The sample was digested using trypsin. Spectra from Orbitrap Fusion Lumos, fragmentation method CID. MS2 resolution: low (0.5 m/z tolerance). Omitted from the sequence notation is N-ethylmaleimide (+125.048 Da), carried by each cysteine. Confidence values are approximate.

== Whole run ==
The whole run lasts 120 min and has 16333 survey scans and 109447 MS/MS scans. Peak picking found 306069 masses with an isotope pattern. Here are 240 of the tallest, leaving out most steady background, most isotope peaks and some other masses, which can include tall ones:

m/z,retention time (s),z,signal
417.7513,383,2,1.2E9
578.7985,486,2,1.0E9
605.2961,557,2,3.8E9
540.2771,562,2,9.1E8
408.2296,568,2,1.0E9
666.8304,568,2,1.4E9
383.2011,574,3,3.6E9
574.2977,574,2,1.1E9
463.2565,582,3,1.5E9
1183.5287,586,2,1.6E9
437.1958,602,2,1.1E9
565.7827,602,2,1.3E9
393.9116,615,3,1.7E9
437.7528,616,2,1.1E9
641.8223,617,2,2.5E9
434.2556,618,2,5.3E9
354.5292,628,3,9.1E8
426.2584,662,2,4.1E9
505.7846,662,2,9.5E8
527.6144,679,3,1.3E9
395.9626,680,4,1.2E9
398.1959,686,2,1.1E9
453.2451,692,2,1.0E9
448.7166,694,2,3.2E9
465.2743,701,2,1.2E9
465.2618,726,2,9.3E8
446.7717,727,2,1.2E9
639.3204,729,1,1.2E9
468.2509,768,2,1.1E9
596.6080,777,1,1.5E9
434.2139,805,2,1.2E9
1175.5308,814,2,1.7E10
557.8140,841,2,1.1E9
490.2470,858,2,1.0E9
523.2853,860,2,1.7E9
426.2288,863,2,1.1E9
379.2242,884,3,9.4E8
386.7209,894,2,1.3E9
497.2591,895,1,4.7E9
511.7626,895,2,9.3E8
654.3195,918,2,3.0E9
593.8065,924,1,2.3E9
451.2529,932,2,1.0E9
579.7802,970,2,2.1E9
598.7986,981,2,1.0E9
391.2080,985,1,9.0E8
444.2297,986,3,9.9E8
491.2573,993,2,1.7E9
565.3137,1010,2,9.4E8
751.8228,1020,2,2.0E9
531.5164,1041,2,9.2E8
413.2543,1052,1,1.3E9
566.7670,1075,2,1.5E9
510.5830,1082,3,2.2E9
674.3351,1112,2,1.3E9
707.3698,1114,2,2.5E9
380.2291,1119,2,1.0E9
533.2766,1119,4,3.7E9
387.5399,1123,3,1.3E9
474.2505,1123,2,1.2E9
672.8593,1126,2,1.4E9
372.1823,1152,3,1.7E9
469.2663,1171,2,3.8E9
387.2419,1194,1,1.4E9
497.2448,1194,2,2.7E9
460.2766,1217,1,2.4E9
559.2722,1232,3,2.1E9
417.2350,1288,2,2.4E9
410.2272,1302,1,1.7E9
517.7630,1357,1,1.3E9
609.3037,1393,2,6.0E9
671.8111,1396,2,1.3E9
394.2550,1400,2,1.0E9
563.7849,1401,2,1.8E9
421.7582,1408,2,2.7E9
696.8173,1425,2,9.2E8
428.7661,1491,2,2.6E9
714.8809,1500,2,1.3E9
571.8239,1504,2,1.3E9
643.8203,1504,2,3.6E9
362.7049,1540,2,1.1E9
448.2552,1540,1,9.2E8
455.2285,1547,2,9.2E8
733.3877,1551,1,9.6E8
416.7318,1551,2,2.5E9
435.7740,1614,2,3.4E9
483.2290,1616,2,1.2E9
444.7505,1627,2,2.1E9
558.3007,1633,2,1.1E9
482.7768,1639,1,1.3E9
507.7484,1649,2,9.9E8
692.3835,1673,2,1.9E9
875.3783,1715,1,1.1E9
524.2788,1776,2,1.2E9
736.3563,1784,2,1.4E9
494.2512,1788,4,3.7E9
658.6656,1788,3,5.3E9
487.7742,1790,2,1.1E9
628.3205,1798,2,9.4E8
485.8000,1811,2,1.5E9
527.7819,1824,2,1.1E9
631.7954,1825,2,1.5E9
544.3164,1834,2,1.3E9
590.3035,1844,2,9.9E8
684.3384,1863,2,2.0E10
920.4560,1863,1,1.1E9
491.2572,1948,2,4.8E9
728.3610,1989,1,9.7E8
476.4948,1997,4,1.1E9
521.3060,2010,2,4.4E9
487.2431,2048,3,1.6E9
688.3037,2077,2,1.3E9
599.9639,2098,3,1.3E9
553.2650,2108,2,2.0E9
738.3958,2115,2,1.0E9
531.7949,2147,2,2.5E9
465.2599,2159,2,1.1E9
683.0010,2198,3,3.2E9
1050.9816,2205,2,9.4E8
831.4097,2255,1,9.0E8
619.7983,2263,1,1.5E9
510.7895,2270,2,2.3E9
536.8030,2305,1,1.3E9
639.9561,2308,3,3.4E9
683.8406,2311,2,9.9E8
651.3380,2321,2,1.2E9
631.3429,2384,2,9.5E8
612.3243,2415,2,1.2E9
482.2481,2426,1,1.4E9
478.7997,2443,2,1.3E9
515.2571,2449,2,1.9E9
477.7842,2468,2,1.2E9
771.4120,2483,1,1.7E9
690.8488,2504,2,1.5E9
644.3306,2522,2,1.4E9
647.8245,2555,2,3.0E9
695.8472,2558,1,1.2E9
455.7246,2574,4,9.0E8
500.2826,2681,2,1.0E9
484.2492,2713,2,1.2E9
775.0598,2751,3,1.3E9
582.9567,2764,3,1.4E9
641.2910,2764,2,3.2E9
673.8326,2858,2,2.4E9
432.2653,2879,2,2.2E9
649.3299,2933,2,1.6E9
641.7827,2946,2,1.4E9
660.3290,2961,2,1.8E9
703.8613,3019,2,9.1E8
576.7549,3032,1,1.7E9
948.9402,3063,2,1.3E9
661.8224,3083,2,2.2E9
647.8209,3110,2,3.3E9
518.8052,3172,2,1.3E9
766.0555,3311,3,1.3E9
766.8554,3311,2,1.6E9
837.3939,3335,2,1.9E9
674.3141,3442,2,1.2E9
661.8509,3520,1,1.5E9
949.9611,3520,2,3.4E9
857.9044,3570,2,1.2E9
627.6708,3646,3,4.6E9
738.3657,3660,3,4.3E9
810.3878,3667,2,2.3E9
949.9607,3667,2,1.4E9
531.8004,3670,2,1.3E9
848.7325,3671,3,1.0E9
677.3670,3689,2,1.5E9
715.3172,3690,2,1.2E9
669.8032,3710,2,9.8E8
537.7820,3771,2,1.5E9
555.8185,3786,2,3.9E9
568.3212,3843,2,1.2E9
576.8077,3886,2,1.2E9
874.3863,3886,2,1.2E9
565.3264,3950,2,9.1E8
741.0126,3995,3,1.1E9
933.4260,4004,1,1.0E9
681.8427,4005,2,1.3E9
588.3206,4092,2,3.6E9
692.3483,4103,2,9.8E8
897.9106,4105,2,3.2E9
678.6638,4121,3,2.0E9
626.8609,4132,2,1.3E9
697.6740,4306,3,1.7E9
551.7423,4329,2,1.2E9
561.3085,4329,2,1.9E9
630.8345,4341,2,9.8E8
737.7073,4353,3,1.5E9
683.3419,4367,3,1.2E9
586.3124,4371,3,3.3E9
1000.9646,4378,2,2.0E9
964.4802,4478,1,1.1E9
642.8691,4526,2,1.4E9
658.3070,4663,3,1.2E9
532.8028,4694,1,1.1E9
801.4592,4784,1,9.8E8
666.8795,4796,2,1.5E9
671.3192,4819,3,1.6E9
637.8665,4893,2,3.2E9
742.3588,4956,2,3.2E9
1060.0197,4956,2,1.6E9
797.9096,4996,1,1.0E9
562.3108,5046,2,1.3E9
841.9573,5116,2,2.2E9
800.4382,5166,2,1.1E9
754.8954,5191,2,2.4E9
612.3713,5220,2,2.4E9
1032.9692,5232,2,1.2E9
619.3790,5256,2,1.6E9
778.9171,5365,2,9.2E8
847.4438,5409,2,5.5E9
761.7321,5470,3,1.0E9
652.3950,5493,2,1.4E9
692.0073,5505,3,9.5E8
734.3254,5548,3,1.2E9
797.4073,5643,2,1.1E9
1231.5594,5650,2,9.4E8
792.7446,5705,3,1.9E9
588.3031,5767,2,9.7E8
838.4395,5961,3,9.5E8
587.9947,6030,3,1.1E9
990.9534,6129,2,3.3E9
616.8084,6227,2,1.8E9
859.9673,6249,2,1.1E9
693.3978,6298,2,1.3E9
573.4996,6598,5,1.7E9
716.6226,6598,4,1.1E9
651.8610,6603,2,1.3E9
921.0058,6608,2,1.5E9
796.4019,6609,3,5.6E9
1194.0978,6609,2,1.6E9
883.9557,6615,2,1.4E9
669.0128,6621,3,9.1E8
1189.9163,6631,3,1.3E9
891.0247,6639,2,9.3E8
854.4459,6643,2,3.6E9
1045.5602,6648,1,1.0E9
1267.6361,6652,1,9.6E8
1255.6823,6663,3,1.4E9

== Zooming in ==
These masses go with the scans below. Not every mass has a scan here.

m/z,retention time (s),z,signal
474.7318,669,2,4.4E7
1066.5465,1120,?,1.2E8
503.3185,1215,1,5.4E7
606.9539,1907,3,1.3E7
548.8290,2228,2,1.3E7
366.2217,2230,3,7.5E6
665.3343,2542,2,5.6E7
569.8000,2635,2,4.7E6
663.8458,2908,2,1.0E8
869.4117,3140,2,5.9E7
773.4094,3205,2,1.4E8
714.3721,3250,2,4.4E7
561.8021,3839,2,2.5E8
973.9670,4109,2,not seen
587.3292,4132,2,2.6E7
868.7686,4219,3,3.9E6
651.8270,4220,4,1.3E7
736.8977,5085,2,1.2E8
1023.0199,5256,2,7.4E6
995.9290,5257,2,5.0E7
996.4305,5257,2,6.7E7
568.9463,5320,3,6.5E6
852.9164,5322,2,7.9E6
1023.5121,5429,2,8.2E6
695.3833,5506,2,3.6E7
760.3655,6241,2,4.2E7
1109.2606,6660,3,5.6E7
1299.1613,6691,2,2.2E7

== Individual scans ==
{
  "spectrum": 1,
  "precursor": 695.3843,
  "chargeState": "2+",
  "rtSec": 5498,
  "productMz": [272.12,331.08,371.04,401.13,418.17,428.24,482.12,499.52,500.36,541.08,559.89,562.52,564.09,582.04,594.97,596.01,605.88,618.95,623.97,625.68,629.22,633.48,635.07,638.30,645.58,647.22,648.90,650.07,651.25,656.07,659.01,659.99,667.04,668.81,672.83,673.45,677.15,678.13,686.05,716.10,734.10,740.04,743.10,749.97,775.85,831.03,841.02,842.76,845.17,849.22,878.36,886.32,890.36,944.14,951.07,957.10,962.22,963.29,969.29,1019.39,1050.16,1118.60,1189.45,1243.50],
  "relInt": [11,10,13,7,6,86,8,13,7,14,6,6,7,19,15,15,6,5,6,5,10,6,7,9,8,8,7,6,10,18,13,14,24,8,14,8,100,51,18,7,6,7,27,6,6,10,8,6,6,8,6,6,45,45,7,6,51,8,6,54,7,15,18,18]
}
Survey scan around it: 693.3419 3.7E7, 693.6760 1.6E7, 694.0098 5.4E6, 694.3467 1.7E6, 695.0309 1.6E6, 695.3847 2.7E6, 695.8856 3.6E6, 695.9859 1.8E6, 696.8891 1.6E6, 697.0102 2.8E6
Rank 1: SIAVEFSDIPLAK - 0.99
Peak annotations:
b3: 272.12
y3: 331.08
b4: 371.04
y4: 428.24
b5-H2O: 482.12
y5: 541.08
y10(2+): 559.89
b6-H2O: 629.22
y6-H2O: 638.30
b6: 647.22
y6: 656.07
precursor-H2O(2+): 686.05
b7-H2O: 716.10
b7: 734.10
y7: 743.10
b8: 849.22
y8: 890.36
b9: 962.22
b9+i: 963.29
y9: 1019.39
y10: 1118.60
y11: 1189.45
b12: 1243.50

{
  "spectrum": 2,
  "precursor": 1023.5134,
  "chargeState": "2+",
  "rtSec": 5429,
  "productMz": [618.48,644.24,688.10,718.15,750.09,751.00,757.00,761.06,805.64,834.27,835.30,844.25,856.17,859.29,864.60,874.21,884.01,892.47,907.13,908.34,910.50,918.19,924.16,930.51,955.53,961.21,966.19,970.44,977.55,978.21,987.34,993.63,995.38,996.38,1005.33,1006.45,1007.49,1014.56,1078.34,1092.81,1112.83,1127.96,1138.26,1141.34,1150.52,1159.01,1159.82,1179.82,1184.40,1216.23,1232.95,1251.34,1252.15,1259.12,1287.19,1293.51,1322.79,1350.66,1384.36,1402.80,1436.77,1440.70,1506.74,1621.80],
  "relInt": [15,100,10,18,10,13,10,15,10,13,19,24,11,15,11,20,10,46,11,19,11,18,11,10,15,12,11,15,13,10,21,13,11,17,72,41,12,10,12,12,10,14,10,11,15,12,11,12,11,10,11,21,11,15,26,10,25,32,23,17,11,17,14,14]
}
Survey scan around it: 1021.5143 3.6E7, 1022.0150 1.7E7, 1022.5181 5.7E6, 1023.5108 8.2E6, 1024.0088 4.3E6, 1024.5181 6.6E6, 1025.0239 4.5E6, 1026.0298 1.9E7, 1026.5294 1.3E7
Rank 1: NFYN[Deamidated]GVGNTAYSIPVSTLK - 0.75 or N[Deamidated]FYNGVGNTAYSIPVSTLK - 0.25
The peaks do not settle the modification site.
Peak annotations under the best match:
y6: 644.24
y8: 844.25
precursor-H2O(2+): 1014.56
y10: 1078.34
b11-H2O: 1184.40
y12: 1293.51
y13: 1350.66
y15: 1506.74
y16: 1621.80

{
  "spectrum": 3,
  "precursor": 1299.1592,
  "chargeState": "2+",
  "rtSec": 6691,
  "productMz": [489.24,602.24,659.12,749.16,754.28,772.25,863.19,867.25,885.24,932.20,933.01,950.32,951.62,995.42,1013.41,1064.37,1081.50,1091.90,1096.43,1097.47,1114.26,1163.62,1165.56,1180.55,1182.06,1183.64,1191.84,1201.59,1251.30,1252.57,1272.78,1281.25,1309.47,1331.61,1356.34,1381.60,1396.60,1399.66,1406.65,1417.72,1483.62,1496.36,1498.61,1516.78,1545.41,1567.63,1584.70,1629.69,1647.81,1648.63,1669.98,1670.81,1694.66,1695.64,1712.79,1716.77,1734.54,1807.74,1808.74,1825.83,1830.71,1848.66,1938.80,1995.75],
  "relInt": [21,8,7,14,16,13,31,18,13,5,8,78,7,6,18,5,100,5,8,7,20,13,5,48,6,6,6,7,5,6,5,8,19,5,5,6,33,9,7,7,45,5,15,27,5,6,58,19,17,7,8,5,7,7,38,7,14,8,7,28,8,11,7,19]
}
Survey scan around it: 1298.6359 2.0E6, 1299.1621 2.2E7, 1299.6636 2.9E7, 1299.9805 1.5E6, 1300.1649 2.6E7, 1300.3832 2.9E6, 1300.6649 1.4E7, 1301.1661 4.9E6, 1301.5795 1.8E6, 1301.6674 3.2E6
Rank 1: SELIDTLLQTSSEVMSNFLNTVR - 0.99
Peak annotations:
y4: 489.24
y5: 602.24
b6: 659.12
y6: 749.16
b7-H2O: 754.28
b7: 772.25
y7: 863.19
b8-H2O: 867.25
b8: 885.24
y8: 950.32
b9-H2O: 995.42
b9: 1013.41
y9-NH3: 1064.37
y9: 1081.50
b10-H2O: 1096.43
b10: 1114.26
y10: 1180.55
y21-H2O(2+): 1182.06
b11-H2O: 1183.64
b11: 1201.59
y11: 1309.47
y12: 1396.60
b13-H2O: 1399.66
b13: 1417.72
y13: 1483.62
b14-H2O: 1498.61
b14: 1516.78
y14-NH3: 1567.63
y14: 1584.70
b15-H2O: 1629.69
b15: 1647.81
b15+i: 1648.63
y15-H2O: 1694.66
y15: 1712.79
b16-H2O: 1716.77
b16: 1734.54
y16-H2O: 1807.74
y16: 1825.83
b17-H2O: 1830.71
b17: 1848.66
y17: 1938.80
b18: 1995.75

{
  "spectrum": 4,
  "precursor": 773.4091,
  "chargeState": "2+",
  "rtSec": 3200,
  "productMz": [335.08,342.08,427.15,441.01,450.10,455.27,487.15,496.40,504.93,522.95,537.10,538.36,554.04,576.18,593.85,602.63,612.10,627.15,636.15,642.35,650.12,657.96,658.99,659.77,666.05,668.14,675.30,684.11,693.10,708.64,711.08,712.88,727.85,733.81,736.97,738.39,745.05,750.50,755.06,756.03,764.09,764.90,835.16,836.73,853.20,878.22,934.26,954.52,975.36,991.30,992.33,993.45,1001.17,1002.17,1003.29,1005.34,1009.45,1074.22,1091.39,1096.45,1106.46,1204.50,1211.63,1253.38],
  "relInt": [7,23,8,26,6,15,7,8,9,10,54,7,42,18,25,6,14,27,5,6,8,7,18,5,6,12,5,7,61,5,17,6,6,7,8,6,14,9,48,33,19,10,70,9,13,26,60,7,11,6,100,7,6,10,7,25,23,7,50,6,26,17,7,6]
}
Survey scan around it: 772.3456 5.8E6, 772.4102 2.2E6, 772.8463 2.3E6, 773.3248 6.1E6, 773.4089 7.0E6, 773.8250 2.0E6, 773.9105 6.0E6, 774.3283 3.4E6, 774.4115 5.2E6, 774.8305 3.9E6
Rank 1: IDILVNNAGVSDSTK - 0.99
Peak annotations:
y3: 335.08
b3: 342.08
a4: 427.15
y4: 450.10
b4: 455.27
y5: 537.10
b5: 554.04
y12-H2O(2+): 593.85
y12(2+): 602.63
y6: 636.15
b6: 668.14
y7-H2O: 675.30
y7: 693.10
b8: 853.20
y9: 878.22
y10-NH3: 975.36
y10: 992.33
y10+i: 993.45
b10: 1009.45
y11: 1091.39
b11: 1096.45
y12: 1204.50
b12: 1211.63

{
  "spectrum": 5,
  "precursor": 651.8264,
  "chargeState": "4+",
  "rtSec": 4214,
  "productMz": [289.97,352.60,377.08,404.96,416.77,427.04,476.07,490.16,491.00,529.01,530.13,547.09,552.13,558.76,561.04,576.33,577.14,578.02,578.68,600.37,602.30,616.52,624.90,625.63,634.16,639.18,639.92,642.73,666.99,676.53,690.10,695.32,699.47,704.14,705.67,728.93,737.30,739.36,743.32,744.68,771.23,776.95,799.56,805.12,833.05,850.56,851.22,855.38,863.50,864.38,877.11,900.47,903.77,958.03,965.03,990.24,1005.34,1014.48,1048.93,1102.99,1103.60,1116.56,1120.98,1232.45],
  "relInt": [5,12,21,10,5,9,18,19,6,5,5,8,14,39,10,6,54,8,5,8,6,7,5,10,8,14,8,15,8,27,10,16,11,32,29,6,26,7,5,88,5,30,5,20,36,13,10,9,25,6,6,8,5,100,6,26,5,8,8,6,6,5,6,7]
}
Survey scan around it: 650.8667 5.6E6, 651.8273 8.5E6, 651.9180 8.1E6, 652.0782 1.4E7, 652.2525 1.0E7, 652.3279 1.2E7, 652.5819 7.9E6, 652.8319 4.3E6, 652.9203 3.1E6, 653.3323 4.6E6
Rank 1: KFEVGRDDQDAAGVPDVDISITTR - 0.99
Peak annotations:
y3: 377.08
b3: 404.96
b7(2+): 416.77
y4: 490.16
y4+i: 491.00
y10(2+): 558.76
b5: 561.04
y5: 577.14
y5+i: 578.02
b18(3+): 639.18
b12(2+): 666.99
b13(2+): 695.32
b20(3+): 705.67
b14(2+): 744.68
y22(3+) or b22(3+): 776.95
b16(2+): 850.56
b17(2+): 900.47
b18(2+): 958.03
b19-H2O(2+): 1005.34
b19(2+): 1014.48
b20-H2O(2+): 1048.93
y10: 1116.56

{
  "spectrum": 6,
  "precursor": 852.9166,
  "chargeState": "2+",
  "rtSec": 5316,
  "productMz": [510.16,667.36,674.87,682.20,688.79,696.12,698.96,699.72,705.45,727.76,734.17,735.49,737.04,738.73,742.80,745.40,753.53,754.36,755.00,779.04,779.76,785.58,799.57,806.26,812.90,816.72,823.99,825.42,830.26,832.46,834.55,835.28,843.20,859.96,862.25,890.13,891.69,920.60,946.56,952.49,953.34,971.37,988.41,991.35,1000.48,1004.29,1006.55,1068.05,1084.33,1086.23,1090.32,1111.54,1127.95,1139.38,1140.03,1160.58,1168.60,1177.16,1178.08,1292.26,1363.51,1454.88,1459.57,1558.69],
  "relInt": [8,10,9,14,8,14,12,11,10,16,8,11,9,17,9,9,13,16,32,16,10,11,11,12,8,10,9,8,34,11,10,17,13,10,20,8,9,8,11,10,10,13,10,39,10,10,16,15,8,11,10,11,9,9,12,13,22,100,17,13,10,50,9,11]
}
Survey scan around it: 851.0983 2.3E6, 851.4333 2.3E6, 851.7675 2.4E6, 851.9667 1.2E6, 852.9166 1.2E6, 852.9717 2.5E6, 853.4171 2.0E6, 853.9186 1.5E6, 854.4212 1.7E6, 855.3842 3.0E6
Rank 1: DIIADSVEYMVNAHK - 0.99
Peak annotations:
b5-H2O: 510.16
y12(2+) or y6-NH3: 682.20
b7-H2O: 696.12
y13(2+): 738.73
b8: 843.20
y7: 862.25
b9-H2O: 988.41
y8: 991.35
y9: 1090.32
y10: 1177.16
y10+i: 1178.08
y11: 1292.26
y12: 1363.51
b14: 1558.69

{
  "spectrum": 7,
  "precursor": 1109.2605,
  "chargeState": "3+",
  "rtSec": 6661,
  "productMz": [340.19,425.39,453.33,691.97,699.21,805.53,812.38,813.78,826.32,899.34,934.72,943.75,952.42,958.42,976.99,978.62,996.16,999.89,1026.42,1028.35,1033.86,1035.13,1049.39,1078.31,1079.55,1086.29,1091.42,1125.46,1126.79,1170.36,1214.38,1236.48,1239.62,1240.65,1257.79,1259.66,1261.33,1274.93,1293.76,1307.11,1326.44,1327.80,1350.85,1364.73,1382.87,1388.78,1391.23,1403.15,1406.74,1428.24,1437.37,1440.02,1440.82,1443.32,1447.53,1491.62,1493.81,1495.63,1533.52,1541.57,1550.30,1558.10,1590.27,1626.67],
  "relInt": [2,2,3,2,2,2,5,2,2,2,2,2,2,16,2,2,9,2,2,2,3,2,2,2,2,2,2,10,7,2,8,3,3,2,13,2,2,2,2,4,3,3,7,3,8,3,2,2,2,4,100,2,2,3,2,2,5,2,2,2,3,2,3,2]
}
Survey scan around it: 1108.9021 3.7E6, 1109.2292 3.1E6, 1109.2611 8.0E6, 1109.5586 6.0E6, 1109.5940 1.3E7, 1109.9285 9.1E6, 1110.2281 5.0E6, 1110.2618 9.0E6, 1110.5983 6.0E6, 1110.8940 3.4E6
Rank 1: ILLLPYVSSELNMIIMLPDEHVELSTVEK - 0.99
Peak annotations:
b4: 453.33
y12(2+): 691.97
b7: 812.38
y14(2+): 813.78
y25(3+) or a9: 958.42
y26(3+): 996.16
y18(2+): 1049.39
y21(2+): 1214.38
y22(2+): 1257.79
b22(2+): 1261.33
y23(2+): 1307.11
y12-H2O: 1364.73
y24(2+): 1388.78
y25-H2O(2+): 1428.24
y25(2+): 1437.37
y26(2+): 1493.81
y13: 1495.63
y27(2+): 1550.30
b28(2+): 1590.27

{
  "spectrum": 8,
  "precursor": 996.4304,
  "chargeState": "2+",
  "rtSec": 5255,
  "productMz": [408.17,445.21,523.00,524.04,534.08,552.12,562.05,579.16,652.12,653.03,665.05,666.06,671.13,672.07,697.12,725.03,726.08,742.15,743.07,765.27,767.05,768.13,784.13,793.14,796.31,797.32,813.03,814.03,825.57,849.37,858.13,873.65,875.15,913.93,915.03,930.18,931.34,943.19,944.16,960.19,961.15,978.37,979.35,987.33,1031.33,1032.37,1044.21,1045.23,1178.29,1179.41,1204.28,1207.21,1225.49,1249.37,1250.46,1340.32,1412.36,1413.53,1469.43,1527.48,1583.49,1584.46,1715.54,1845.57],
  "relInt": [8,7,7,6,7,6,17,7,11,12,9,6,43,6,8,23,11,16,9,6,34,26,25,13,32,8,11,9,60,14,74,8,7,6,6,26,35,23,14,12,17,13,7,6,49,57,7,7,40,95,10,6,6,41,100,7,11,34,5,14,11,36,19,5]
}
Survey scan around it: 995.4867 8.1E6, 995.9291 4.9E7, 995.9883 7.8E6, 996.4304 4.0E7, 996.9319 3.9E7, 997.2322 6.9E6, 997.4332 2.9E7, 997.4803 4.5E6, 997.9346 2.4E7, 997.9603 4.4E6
Rank 1: YLMGN[Deamidated]YAFTYDEDFNK - 0.70 or YLMGNYAFTYDEDFN[Deamidated]K - 0.20
Peak annotations under the best match:
y4: 523.00
a5: 552.12
b5-H2O: 562.05
y5: 652.12
b6-H2O: 725.03
y6: 767.05
y13(2+): 793.14
b7-H2O: 796.31
b7-H2O+i: 797.32
y14-H2O(2+): 849.37
y14(2+): 858.13
y15(2+): 915.03
y7: 930.18
b8-H2O: 943.19
b8-H2O+i: 944.16
b8: 961.15
precursor-H2O(2+): 987.33
y8: 1031.33
b9-H2O: 1044.21
y9: 1178.29
b10-H2O: 1207.21
b10: 1225.49
y10: 1249.37
b11: 1340.32
y11: 1412.36
b12: 1469.43
y12: 1527.48
y13: 1584.46
y14: 1715.54
b15: 1845.57

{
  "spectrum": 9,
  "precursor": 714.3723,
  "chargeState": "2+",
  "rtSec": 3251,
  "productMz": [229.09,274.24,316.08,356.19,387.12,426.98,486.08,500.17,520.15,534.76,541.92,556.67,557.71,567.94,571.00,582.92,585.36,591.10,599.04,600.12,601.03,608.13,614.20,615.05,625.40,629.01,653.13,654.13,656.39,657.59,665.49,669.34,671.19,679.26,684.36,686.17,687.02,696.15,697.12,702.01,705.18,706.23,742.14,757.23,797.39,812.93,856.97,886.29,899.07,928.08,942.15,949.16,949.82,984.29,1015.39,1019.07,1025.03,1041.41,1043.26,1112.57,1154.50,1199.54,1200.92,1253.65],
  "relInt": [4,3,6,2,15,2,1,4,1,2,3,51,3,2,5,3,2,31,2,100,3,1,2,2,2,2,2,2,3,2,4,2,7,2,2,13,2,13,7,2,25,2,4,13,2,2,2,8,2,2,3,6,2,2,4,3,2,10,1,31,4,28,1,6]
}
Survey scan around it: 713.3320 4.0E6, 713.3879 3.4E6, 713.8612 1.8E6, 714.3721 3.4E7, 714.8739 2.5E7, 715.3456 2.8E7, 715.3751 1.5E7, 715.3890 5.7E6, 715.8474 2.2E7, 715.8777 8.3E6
Rank 1: VESPEEADAILVR - 0.99
Peak annotations:
b2: 229.09
y2: 274.24
b3: 316.08
y3: 387.12
y4: 500.17
y10(2+): 556.67
y11-H2O(2+): 591.10
y11(2+): 600.12
b6: 671.19
y6: 686.17
y6+i: 687.02
precursor-H2O(2+): 705.18
b7: 742.14
y7: 757.23
y8: 886.29
y9: 1015.39
b10: 1041.41
y10: 1112.57
b11: 1154.50
y11: 1199.54
b12: 1253.65

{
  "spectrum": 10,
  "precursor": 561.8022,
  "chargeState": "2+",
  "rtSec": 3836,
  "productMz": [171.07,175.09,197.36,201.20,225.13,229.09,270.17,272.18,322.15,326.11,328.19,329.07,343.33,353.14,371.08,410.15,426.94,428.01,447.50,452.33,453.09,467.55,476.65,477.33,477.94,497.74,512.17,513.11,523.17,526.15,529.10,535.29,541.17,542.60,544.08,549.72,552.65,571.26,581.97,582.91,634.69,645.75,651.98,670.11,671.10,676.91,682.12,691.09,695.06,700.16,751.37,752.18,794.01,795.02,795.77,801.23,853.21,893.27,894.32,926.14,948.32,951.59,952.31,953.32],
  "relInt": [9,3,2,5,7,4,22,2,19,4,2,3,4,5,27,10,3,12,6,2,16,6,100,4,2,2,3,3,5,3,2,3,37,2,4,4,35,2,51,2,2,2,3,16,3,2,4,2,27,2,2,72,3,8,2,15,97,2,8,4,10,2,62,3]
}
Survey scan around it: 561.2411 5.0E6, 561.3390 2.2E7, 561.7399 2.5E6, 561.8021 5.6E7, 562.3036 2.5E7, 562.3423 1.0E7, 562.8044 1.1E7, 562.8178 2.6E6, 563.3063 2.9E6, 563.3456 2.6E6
Rank 1: AVVTGIEMFR - 0.99
Peak annotations:
b2: 171.07
y1: 175.09
b3: 270.17
y2: 322.15
b4-H2O: 353.14
b4: 371.08
b5-H2O: 410.15
b5: 428.01
y3: 453.09
y8(2+): 476.65
b6-H2O: 523.17
y9(2+): 526.15
b6: 541.17
precursor-H2O(2+): 552.65
y4: 581.97
y4+i: 582.91
b7: 670.11
b7+i: 671.10
y5: 695.06
y6: 752.18
b8: 801.23
y7: 853.21
b9: 948.32
y8: 952.31
y8+i: 953.32

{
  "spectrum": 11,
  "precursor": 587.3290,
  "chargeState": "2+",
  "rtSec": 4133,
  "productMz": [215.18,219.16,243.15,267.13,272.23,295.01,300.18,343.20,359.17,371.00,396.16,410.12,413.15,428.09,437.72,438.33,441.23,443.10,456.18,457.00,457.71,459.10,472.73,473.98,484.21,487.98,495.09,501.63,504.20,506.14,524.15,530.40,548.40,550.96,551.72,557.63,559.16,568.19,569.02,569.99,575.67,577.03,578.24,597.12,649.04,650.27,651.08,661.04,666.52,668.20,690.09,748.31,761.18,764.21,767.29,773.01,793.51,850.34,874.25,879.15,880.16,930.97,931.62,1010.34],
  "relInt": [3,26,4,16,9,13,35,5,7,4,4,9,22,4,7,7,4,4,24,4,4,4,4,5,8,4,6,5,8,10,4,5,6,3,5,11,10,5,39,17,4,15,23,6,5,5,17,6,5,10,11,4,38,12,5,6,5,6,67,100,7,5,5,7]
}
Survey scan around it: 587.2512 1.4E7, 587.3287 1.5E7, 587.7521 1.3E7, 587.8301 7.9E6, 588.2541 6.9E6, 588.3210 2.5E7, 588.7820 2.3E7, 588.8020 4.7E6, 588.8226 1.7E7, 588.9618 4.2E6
Rank 1: LWIALAETEK - 0.95
Peak annotations:
a2: 272.23
b2: 300.18
b3: 413.15
a4: 456.18
b4: 484.21
y4-H2O: 487.98
y4: 506.14
y5-H2O: 559.16
y5: 577.03
precursor-H2O(2+): 578.24
b5: 597.12
b6: 668.20
y6: 690.09
y7: 761.18
y8: 874.25

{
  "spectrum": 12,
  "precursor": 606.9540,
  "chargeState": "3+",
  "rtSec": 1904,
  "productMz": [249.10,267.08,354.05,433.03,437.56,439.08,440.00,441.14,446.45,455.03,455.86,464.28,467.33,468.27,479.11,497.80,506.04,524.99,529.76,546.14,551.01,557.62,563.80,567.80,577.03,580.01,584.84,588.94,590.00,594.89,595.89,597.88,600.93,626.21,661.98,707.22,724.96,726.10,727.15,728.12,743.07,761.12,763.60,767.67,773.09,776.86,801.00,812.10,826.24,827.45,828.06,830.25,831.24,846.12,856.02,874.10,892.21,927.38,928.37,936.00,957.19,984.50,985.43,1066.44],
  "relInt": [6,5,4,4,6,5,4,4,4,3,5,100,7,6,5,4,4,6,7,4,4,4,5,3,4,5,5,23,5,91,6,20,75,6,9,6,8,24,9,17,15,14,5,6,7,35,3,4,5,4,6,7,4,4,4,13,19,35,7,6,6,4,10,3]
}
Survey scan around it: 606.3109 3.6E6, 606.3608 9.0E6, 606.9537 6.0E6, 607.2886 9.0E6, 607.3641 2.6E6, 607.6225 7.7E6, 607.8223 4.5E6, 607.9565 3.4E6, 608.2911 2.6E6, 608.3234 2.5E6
Rank 1: EHTETYMPGFTHLQK - 0.99
Peak annotations:
b2: 267.08
b7(2+): 446.45
y8(2+): 464.28
y9(2+): 529.76
precursor-H2O(3+): 600.93
y5: 626.21
y11(2+): 661.98
y12(2+): 726.10
b6-H2O: 743.07
b6: 761.12
y13(2+): 776.86
y7: 830.25
y7+i: 831.24
b7-H2O: 874.10
b7: 892.21
y8: 927.38
y8+i: 928.37

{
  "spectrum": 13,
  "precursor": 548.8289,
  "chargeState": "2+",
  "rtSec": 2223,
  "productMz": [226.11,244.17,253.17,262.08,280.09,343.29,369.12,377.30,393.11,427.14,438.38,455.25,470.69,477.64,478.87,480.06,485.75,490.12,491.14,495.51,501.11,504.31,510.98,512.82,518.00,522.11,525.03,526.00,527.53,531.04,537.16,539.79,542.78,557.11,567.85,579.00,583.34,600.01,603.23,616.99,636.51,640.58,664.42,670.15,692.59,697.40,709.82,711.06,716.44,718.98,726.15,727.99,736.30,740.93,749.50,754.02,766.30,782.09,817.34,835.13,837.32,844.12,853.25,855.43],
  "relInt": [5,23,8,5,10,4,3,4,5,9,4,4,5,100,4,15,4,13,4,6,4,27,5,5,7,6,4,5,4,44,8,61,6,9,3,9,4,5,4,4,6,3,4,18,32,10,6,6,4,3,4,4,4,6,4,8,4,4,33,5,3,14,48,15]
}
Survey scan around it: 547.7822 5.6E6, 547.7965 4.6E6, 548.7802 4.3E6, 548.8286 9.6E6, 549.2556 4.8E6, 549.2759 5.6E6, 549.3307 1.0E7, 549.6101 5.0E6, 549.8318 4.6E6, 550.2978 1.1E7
Rank 1: AAHFITLVPK - 0.99
Peak annotations:
y2: 244.17
b3-H2O: 262.08
b3: 280.09
b4: 427.14
y8(2+): 477.64
y9-H2O(2+): 504.31
b5-H2O: 522.11
precursor-H2O(2+): 539.79
y5: 557.11
y6: 670.15
b7-H2O: 736.30
b7: 754.02
y7: 817.34
b8: 853.25

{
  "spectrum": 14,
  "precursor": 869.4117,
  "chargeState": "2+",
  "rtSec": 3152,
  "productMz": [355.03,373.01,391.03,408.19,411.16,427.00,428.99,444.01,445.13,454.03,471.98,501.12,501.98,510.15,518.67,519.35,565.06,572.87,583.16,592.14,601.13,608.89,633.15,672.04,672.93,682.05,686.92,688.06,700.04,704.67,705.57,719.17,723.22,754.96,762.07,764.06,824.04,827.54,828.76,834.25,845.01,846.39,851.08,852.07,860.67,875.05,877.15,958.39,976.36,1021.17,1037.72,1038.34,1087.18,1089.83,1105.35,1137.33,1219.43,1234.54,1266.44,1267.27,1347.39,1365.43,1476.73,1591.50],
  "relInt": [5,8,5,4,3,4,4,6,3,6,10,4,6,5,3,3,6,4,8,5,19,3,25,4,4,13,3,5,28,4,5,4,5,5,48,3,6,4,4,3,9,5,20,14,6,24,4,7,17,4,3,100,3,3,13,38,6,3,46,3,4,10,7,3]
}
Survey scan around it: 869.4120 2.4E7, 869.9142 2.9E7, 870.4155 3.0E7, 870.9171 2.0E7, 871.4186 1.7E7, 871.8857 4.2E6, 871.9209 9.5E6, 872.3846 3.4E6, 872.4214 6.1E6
Rank 1: VGDTVEVYIENQEDK - 0.99
Peak annotations:
b4-H2O: 355.03
b4: 373.01
y3: 391.03
a5: 444.01
b5-H2O: 454.03
b5: 471.98
y4-H2O: 501.12
y4-NH3: 501.98
b6-H2O: 583.16
b6: 601.13
y5: 633.15
b7-H2O: 682.05
b7: 700.04
y6: 762.07
b9-H2O: 958.39
b9: 976.36
y8: 1038.34
b10: 1105.35
y9: 1137.33
b11: 1219.43
y10: 1266.44
y10+i: 1267.27
y11: 1365.43
b14: 1591.50

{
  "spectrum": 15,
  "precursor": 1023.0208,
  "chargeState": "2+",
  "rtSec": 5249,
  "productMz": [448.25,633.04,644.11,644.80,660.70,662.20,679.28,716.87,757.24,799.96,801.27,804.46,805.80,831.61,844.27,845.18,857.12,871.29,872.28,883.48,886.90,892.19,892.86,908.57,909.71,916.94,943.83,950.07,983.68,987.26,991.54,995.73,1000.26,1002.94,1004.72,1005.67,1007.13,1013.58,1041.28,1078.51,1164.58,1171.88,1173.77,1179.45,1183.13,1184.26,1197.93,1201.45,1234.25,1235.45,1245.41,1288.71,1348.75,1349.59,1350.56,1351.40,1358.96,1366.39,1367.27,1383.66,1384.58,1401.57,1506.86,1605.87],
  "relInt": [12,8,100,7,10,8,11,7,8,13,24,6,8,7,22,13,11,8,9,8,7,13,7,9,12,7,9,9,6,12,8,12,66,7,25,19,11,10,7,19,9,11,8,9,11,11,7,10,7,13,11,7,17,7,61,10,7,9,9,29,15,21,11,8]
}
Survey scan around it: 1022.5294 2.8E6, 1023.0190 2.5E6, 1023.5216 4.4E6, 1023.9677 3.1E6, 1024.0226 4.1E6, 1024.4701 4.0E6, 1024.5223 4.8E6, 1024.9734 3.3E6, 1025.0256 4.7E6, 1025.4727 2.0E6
Rank 1: NFYNGVGNTAYSIPVSTLK - 0.99
Peak annotations:
y4: 448.25
y6: 644.11
y7: 757.24
y8: 844.27
y8+i: 845.18
y10: 1078.51
y11: 1179.45
b11: 1201.45
b12: 1288.71
y13: 1350.56
y13+i: 1351.40
b13-H2O: 1383.66
b13: 1401.57
y15: 1506.86

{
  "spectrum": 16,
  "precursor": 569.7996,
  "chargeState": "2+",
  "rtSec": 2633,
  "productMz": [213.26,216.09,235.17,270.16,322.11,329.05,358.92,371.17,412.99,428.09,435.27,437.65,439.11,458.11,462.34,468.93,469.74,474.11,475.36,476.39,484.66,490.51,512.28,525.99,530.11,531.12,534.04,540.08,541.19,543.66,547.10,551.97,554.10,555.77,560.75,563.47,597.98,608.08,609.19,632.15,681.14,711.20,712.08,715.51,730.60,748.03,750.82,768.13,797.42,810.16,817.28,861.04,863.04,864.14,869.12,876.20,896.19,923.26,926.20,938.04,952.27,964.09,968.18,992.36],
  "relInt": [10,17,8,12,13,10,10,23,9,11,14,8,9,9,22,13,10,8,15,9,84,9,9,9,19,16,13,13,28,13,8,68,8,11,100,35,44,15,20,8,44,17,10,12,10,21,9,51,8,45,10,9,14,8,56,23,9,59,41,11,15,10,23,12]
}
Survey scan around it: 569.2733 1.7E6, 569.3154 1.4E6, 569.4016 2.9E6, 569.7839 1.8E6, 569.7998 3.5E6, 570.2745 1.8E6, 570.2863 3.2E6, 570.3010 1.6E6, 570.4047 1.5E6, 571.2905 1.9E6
Relative to scan 10, the neutral mass is about 15.99 Da heavier. The peaks in common include that scan's b3, b4, b5, b6 and y2. Moved by the same mass: that scan's b8 to 817.28, b9 to 964.09, y3 to 468.93, y4 to 597.98, y5 to 711.20.
Rank 1: AVVTGIEM[Oxidation]FR - 0.99
Peak annotations:
b3: 270.16
y2: 322.11
b4: 371.17
b5: 428.09
y7(2+): 435.27
y3: 468.93
y8(2+): 484.66
y9(2+): 534.04
b6: 541.19
precursor-H2O(2+): 560.75
y4: 597.98
y5: 711.20
y6: 768.13
b8: 817.28
y7: 869.12
b9: 964.09
y8: 968.18

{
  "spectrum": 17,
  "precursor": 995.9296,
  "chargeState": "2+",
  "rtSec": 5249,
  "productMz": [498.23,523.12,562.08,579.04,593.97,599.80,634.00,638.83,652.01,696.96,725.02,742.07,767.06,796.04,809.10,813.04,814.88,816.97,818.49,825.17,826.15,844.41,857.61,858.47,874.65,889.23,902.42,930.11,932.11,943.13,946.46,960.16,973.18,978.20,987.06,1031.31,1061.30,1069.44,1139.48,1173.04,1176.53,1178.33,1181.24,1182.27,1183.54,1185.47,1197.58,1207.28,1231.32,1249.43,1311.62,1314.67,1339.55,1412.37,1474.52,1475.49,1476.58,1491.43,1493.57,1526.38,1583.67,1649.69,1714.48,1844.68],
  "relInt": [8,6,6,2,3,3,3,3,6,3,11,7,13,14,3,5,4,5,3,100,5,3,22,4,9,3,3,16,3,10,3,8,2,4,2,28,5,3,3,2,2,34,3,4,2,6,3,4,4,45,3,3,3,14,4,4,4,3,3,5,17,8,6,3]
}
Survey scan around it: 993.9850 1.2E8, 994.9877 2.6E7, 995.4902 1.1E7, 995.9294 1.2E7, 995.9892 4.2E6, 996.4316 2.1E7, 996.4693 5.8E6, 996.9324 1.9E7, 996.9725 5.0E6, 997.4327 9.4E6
Rank 1: YLMGNYAFTYDEDFNK - 0.99
Peak annotations:
y4: 523.12
b5-NH3: 562.08
b5: 579.04
y5-H2O: 634.00
y5: 652.01
b6-NH3: 725.02
b6: 742.07
y6: 767.06
b7-NH3: 796.04
b7: 813.04
y14(2+): 857.61
y7: 930.11
b8-NH3: 943.13
b8: 960.16
y8: 1031.31
b9: 1061.30
y9: 1178.33
b10-NH3: 1207.28
y10-H2O: 1231.32
y10: 1249.43
b11: 1339.55
y11: 1412.37
y12: 1526.38
y13 or b13: 1583.67
y14: 1714.48
b15: 1844.68

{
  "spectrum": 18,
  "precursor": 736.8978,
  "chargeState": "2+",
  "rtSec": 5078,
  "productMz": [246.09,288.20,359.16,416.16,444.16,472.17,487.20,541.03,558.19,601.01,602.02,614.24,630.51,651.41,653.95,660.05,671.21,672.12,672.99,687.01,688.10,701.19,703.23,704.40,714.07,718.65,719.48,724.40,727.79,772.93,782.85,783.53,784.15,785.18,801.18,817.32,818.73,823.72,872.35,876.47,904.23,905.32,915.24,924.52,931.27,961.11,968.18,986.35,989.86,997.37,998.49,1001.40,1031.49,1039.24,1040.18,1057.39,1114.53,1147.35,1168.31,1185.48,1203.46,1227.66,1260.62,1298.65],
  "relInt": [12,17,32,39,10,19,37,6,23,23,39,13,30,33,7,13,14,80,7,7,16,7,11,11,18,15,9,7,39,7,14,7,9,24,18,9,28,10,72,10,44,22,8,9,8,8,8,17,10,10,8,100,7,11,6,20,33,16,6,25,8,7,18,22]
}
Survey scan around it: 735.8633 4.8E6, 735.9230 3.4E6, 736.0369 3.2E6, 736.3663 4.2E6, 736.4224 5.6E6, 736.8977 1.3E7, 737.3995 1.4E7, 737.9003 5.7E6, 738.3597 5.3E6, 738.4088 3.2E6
Rank 1: MNLIESINAAQLR - 0.99
Peak annotations:
b2: 246.09
y2: 288.20
b3: 359.16
y3: 416.16
a4: 444.16
b4: 472.17
y4: 487.20
y5-NH3: 541.03
y5: 558.19
y11(2+): 614.24
b6-NH3 or y12(2+): 671.21
y6: 672.12
y6+i: 672.99
b6: 688.10
precursor-H2O(2+): 727.79
b7: 801.18
y8: 872.35
b8: 915.24
b9: 986.35
y9: 1001.40
b10: 1057.39
y10: 1114.53
b11-NH3: 1168.31
b11: 1185.48
y11: 1227.66
b12: 1298.65

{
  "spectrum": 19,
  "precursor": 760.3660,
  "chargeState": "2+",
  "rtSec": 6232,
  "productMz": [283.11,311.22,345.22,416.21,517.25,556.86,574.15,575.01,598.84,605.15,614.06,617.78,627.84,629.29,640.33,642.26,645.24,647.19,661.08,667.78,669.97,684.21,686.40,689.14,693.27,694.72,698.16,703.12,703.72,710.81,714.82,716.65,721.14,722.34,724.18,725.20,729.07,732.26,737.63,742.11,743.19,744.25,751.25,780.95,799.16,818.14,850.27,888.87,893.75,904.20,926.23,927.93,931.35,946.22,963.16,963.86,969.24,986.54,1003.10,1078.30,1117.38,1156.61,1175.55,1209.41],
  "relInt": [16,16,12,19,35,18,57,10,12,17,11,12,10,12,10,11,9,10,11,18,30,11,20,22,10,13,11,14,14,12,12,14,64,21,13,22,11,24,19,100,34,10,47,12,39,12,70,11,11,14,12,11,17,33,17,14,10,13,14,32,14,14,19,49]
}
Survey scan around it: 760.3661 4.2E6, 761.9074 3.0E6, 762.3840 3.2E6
Rank 1: FYMDLEFGTAGLR - 0.99
Peak annotations:
a2: 283.11
y3: 345.22
y4: 416.21
y5: 517.25
b4: 556.86
y6: 574.15
y6+i: 575.01
y11(2+): 605.15
a5: 642.26
b5: 669.97
y7: 721.14
precursor-H2O(2+): 751.25
b6: 799.16
y8: 850.27
b7: 946.22
b8: 1003.10
y10: 1078.30
y11: 1209.41

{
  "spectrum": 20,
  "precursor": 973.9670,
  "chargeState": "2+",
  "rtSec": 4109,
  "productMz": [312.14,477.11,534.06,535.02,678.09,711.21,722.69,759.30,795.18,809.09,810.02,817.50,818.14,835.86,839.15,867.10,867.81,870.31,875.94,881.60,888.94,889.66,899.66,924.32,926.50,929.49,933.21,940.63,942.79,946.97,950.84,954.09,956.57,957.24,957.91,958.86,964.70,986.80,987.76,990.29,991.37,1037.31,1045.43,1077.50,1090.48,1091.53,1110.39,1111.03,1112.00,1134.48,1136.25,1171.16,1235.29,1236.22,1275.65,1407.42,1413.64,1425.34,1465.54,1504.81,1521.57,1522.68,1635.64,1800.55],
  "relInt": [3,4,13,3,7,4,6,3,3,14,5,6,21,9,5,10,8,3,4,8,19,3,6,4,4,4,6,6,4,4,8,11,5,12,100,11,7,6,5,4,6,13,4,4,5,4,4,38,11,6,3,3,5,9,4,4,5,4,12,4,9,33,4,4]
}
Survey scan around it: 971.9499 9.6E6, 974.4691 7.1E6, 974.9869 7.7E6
Rank 1: VLVIGGGDTGSDCIGTSNR picked at isotope +1 - 0.99
Peak annotations:
b3: 312.14
y4: 477.11
y5: 534.06
y5+i: 535.02
b8: 711.21
y16-H2O(2+): 809.09
y16(2+): 818.14
y17(2+): 867.81
b11: 956.57
precursor-H2O(2+): 964.70
y8: 990.29
y9: 1077.50
y10: 1134.48
y15: 1521.57

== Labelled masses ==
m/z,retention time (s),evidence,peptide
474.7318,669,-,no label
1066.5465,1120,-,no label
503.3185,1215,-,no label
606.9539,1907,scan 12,EHTETYMPGFTHLQK
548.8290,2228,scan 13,AAHFITLVPK
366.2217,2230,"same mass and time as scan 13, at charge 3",AAHFITLVPK
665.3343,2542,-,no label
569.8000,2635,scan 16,AVVTGIEM[Oxidation]FR
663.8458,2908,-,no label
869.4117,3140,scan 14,VGDTVEVYIENQEDK
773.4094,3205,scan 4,IDILVNNAGVSDSTK
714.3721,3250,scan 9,VESPEEADAILVR
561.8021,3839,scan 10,AVVTGIEMFR
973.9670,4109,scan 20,VLVIGGGDTGSDCIGTSNR picked at isotope +1
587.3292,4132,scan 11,LWIALAETEK
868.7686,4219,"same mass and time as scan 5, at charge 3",KFEVGRDDQDAAGVPDVDISITTR
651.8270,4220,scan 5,KFEVGRDDQDAAGVPDVDISITTR
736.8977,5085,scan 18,MNLIESINAAQLR
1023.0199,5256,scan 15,NFYNGVGNTAYSIPVSTLK
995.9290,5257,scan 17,YLMGNYAFTYDEDFNK
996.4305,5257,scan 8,YLMGN[Deamidated]YAFTYDEDFNK (uncertain)
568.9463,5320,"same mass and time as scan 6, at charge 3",DIIADSVEYMVNAHK
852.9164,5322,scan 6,DIIADSVEYMVNAHK
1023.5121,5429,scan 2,NFYN[Deamidated]GVGNTAYSIPVSTLK (site uncertain)
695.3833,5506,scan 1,SIAVEFSDIPLAK
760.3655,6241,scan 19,FYMDLEFGTAGLR
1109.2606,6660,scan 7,ILLLPYVSSELNMIIMLPDEHVELSTVEK
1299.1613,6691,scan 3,SELIDTLLQTSSEVMSNFLNTVR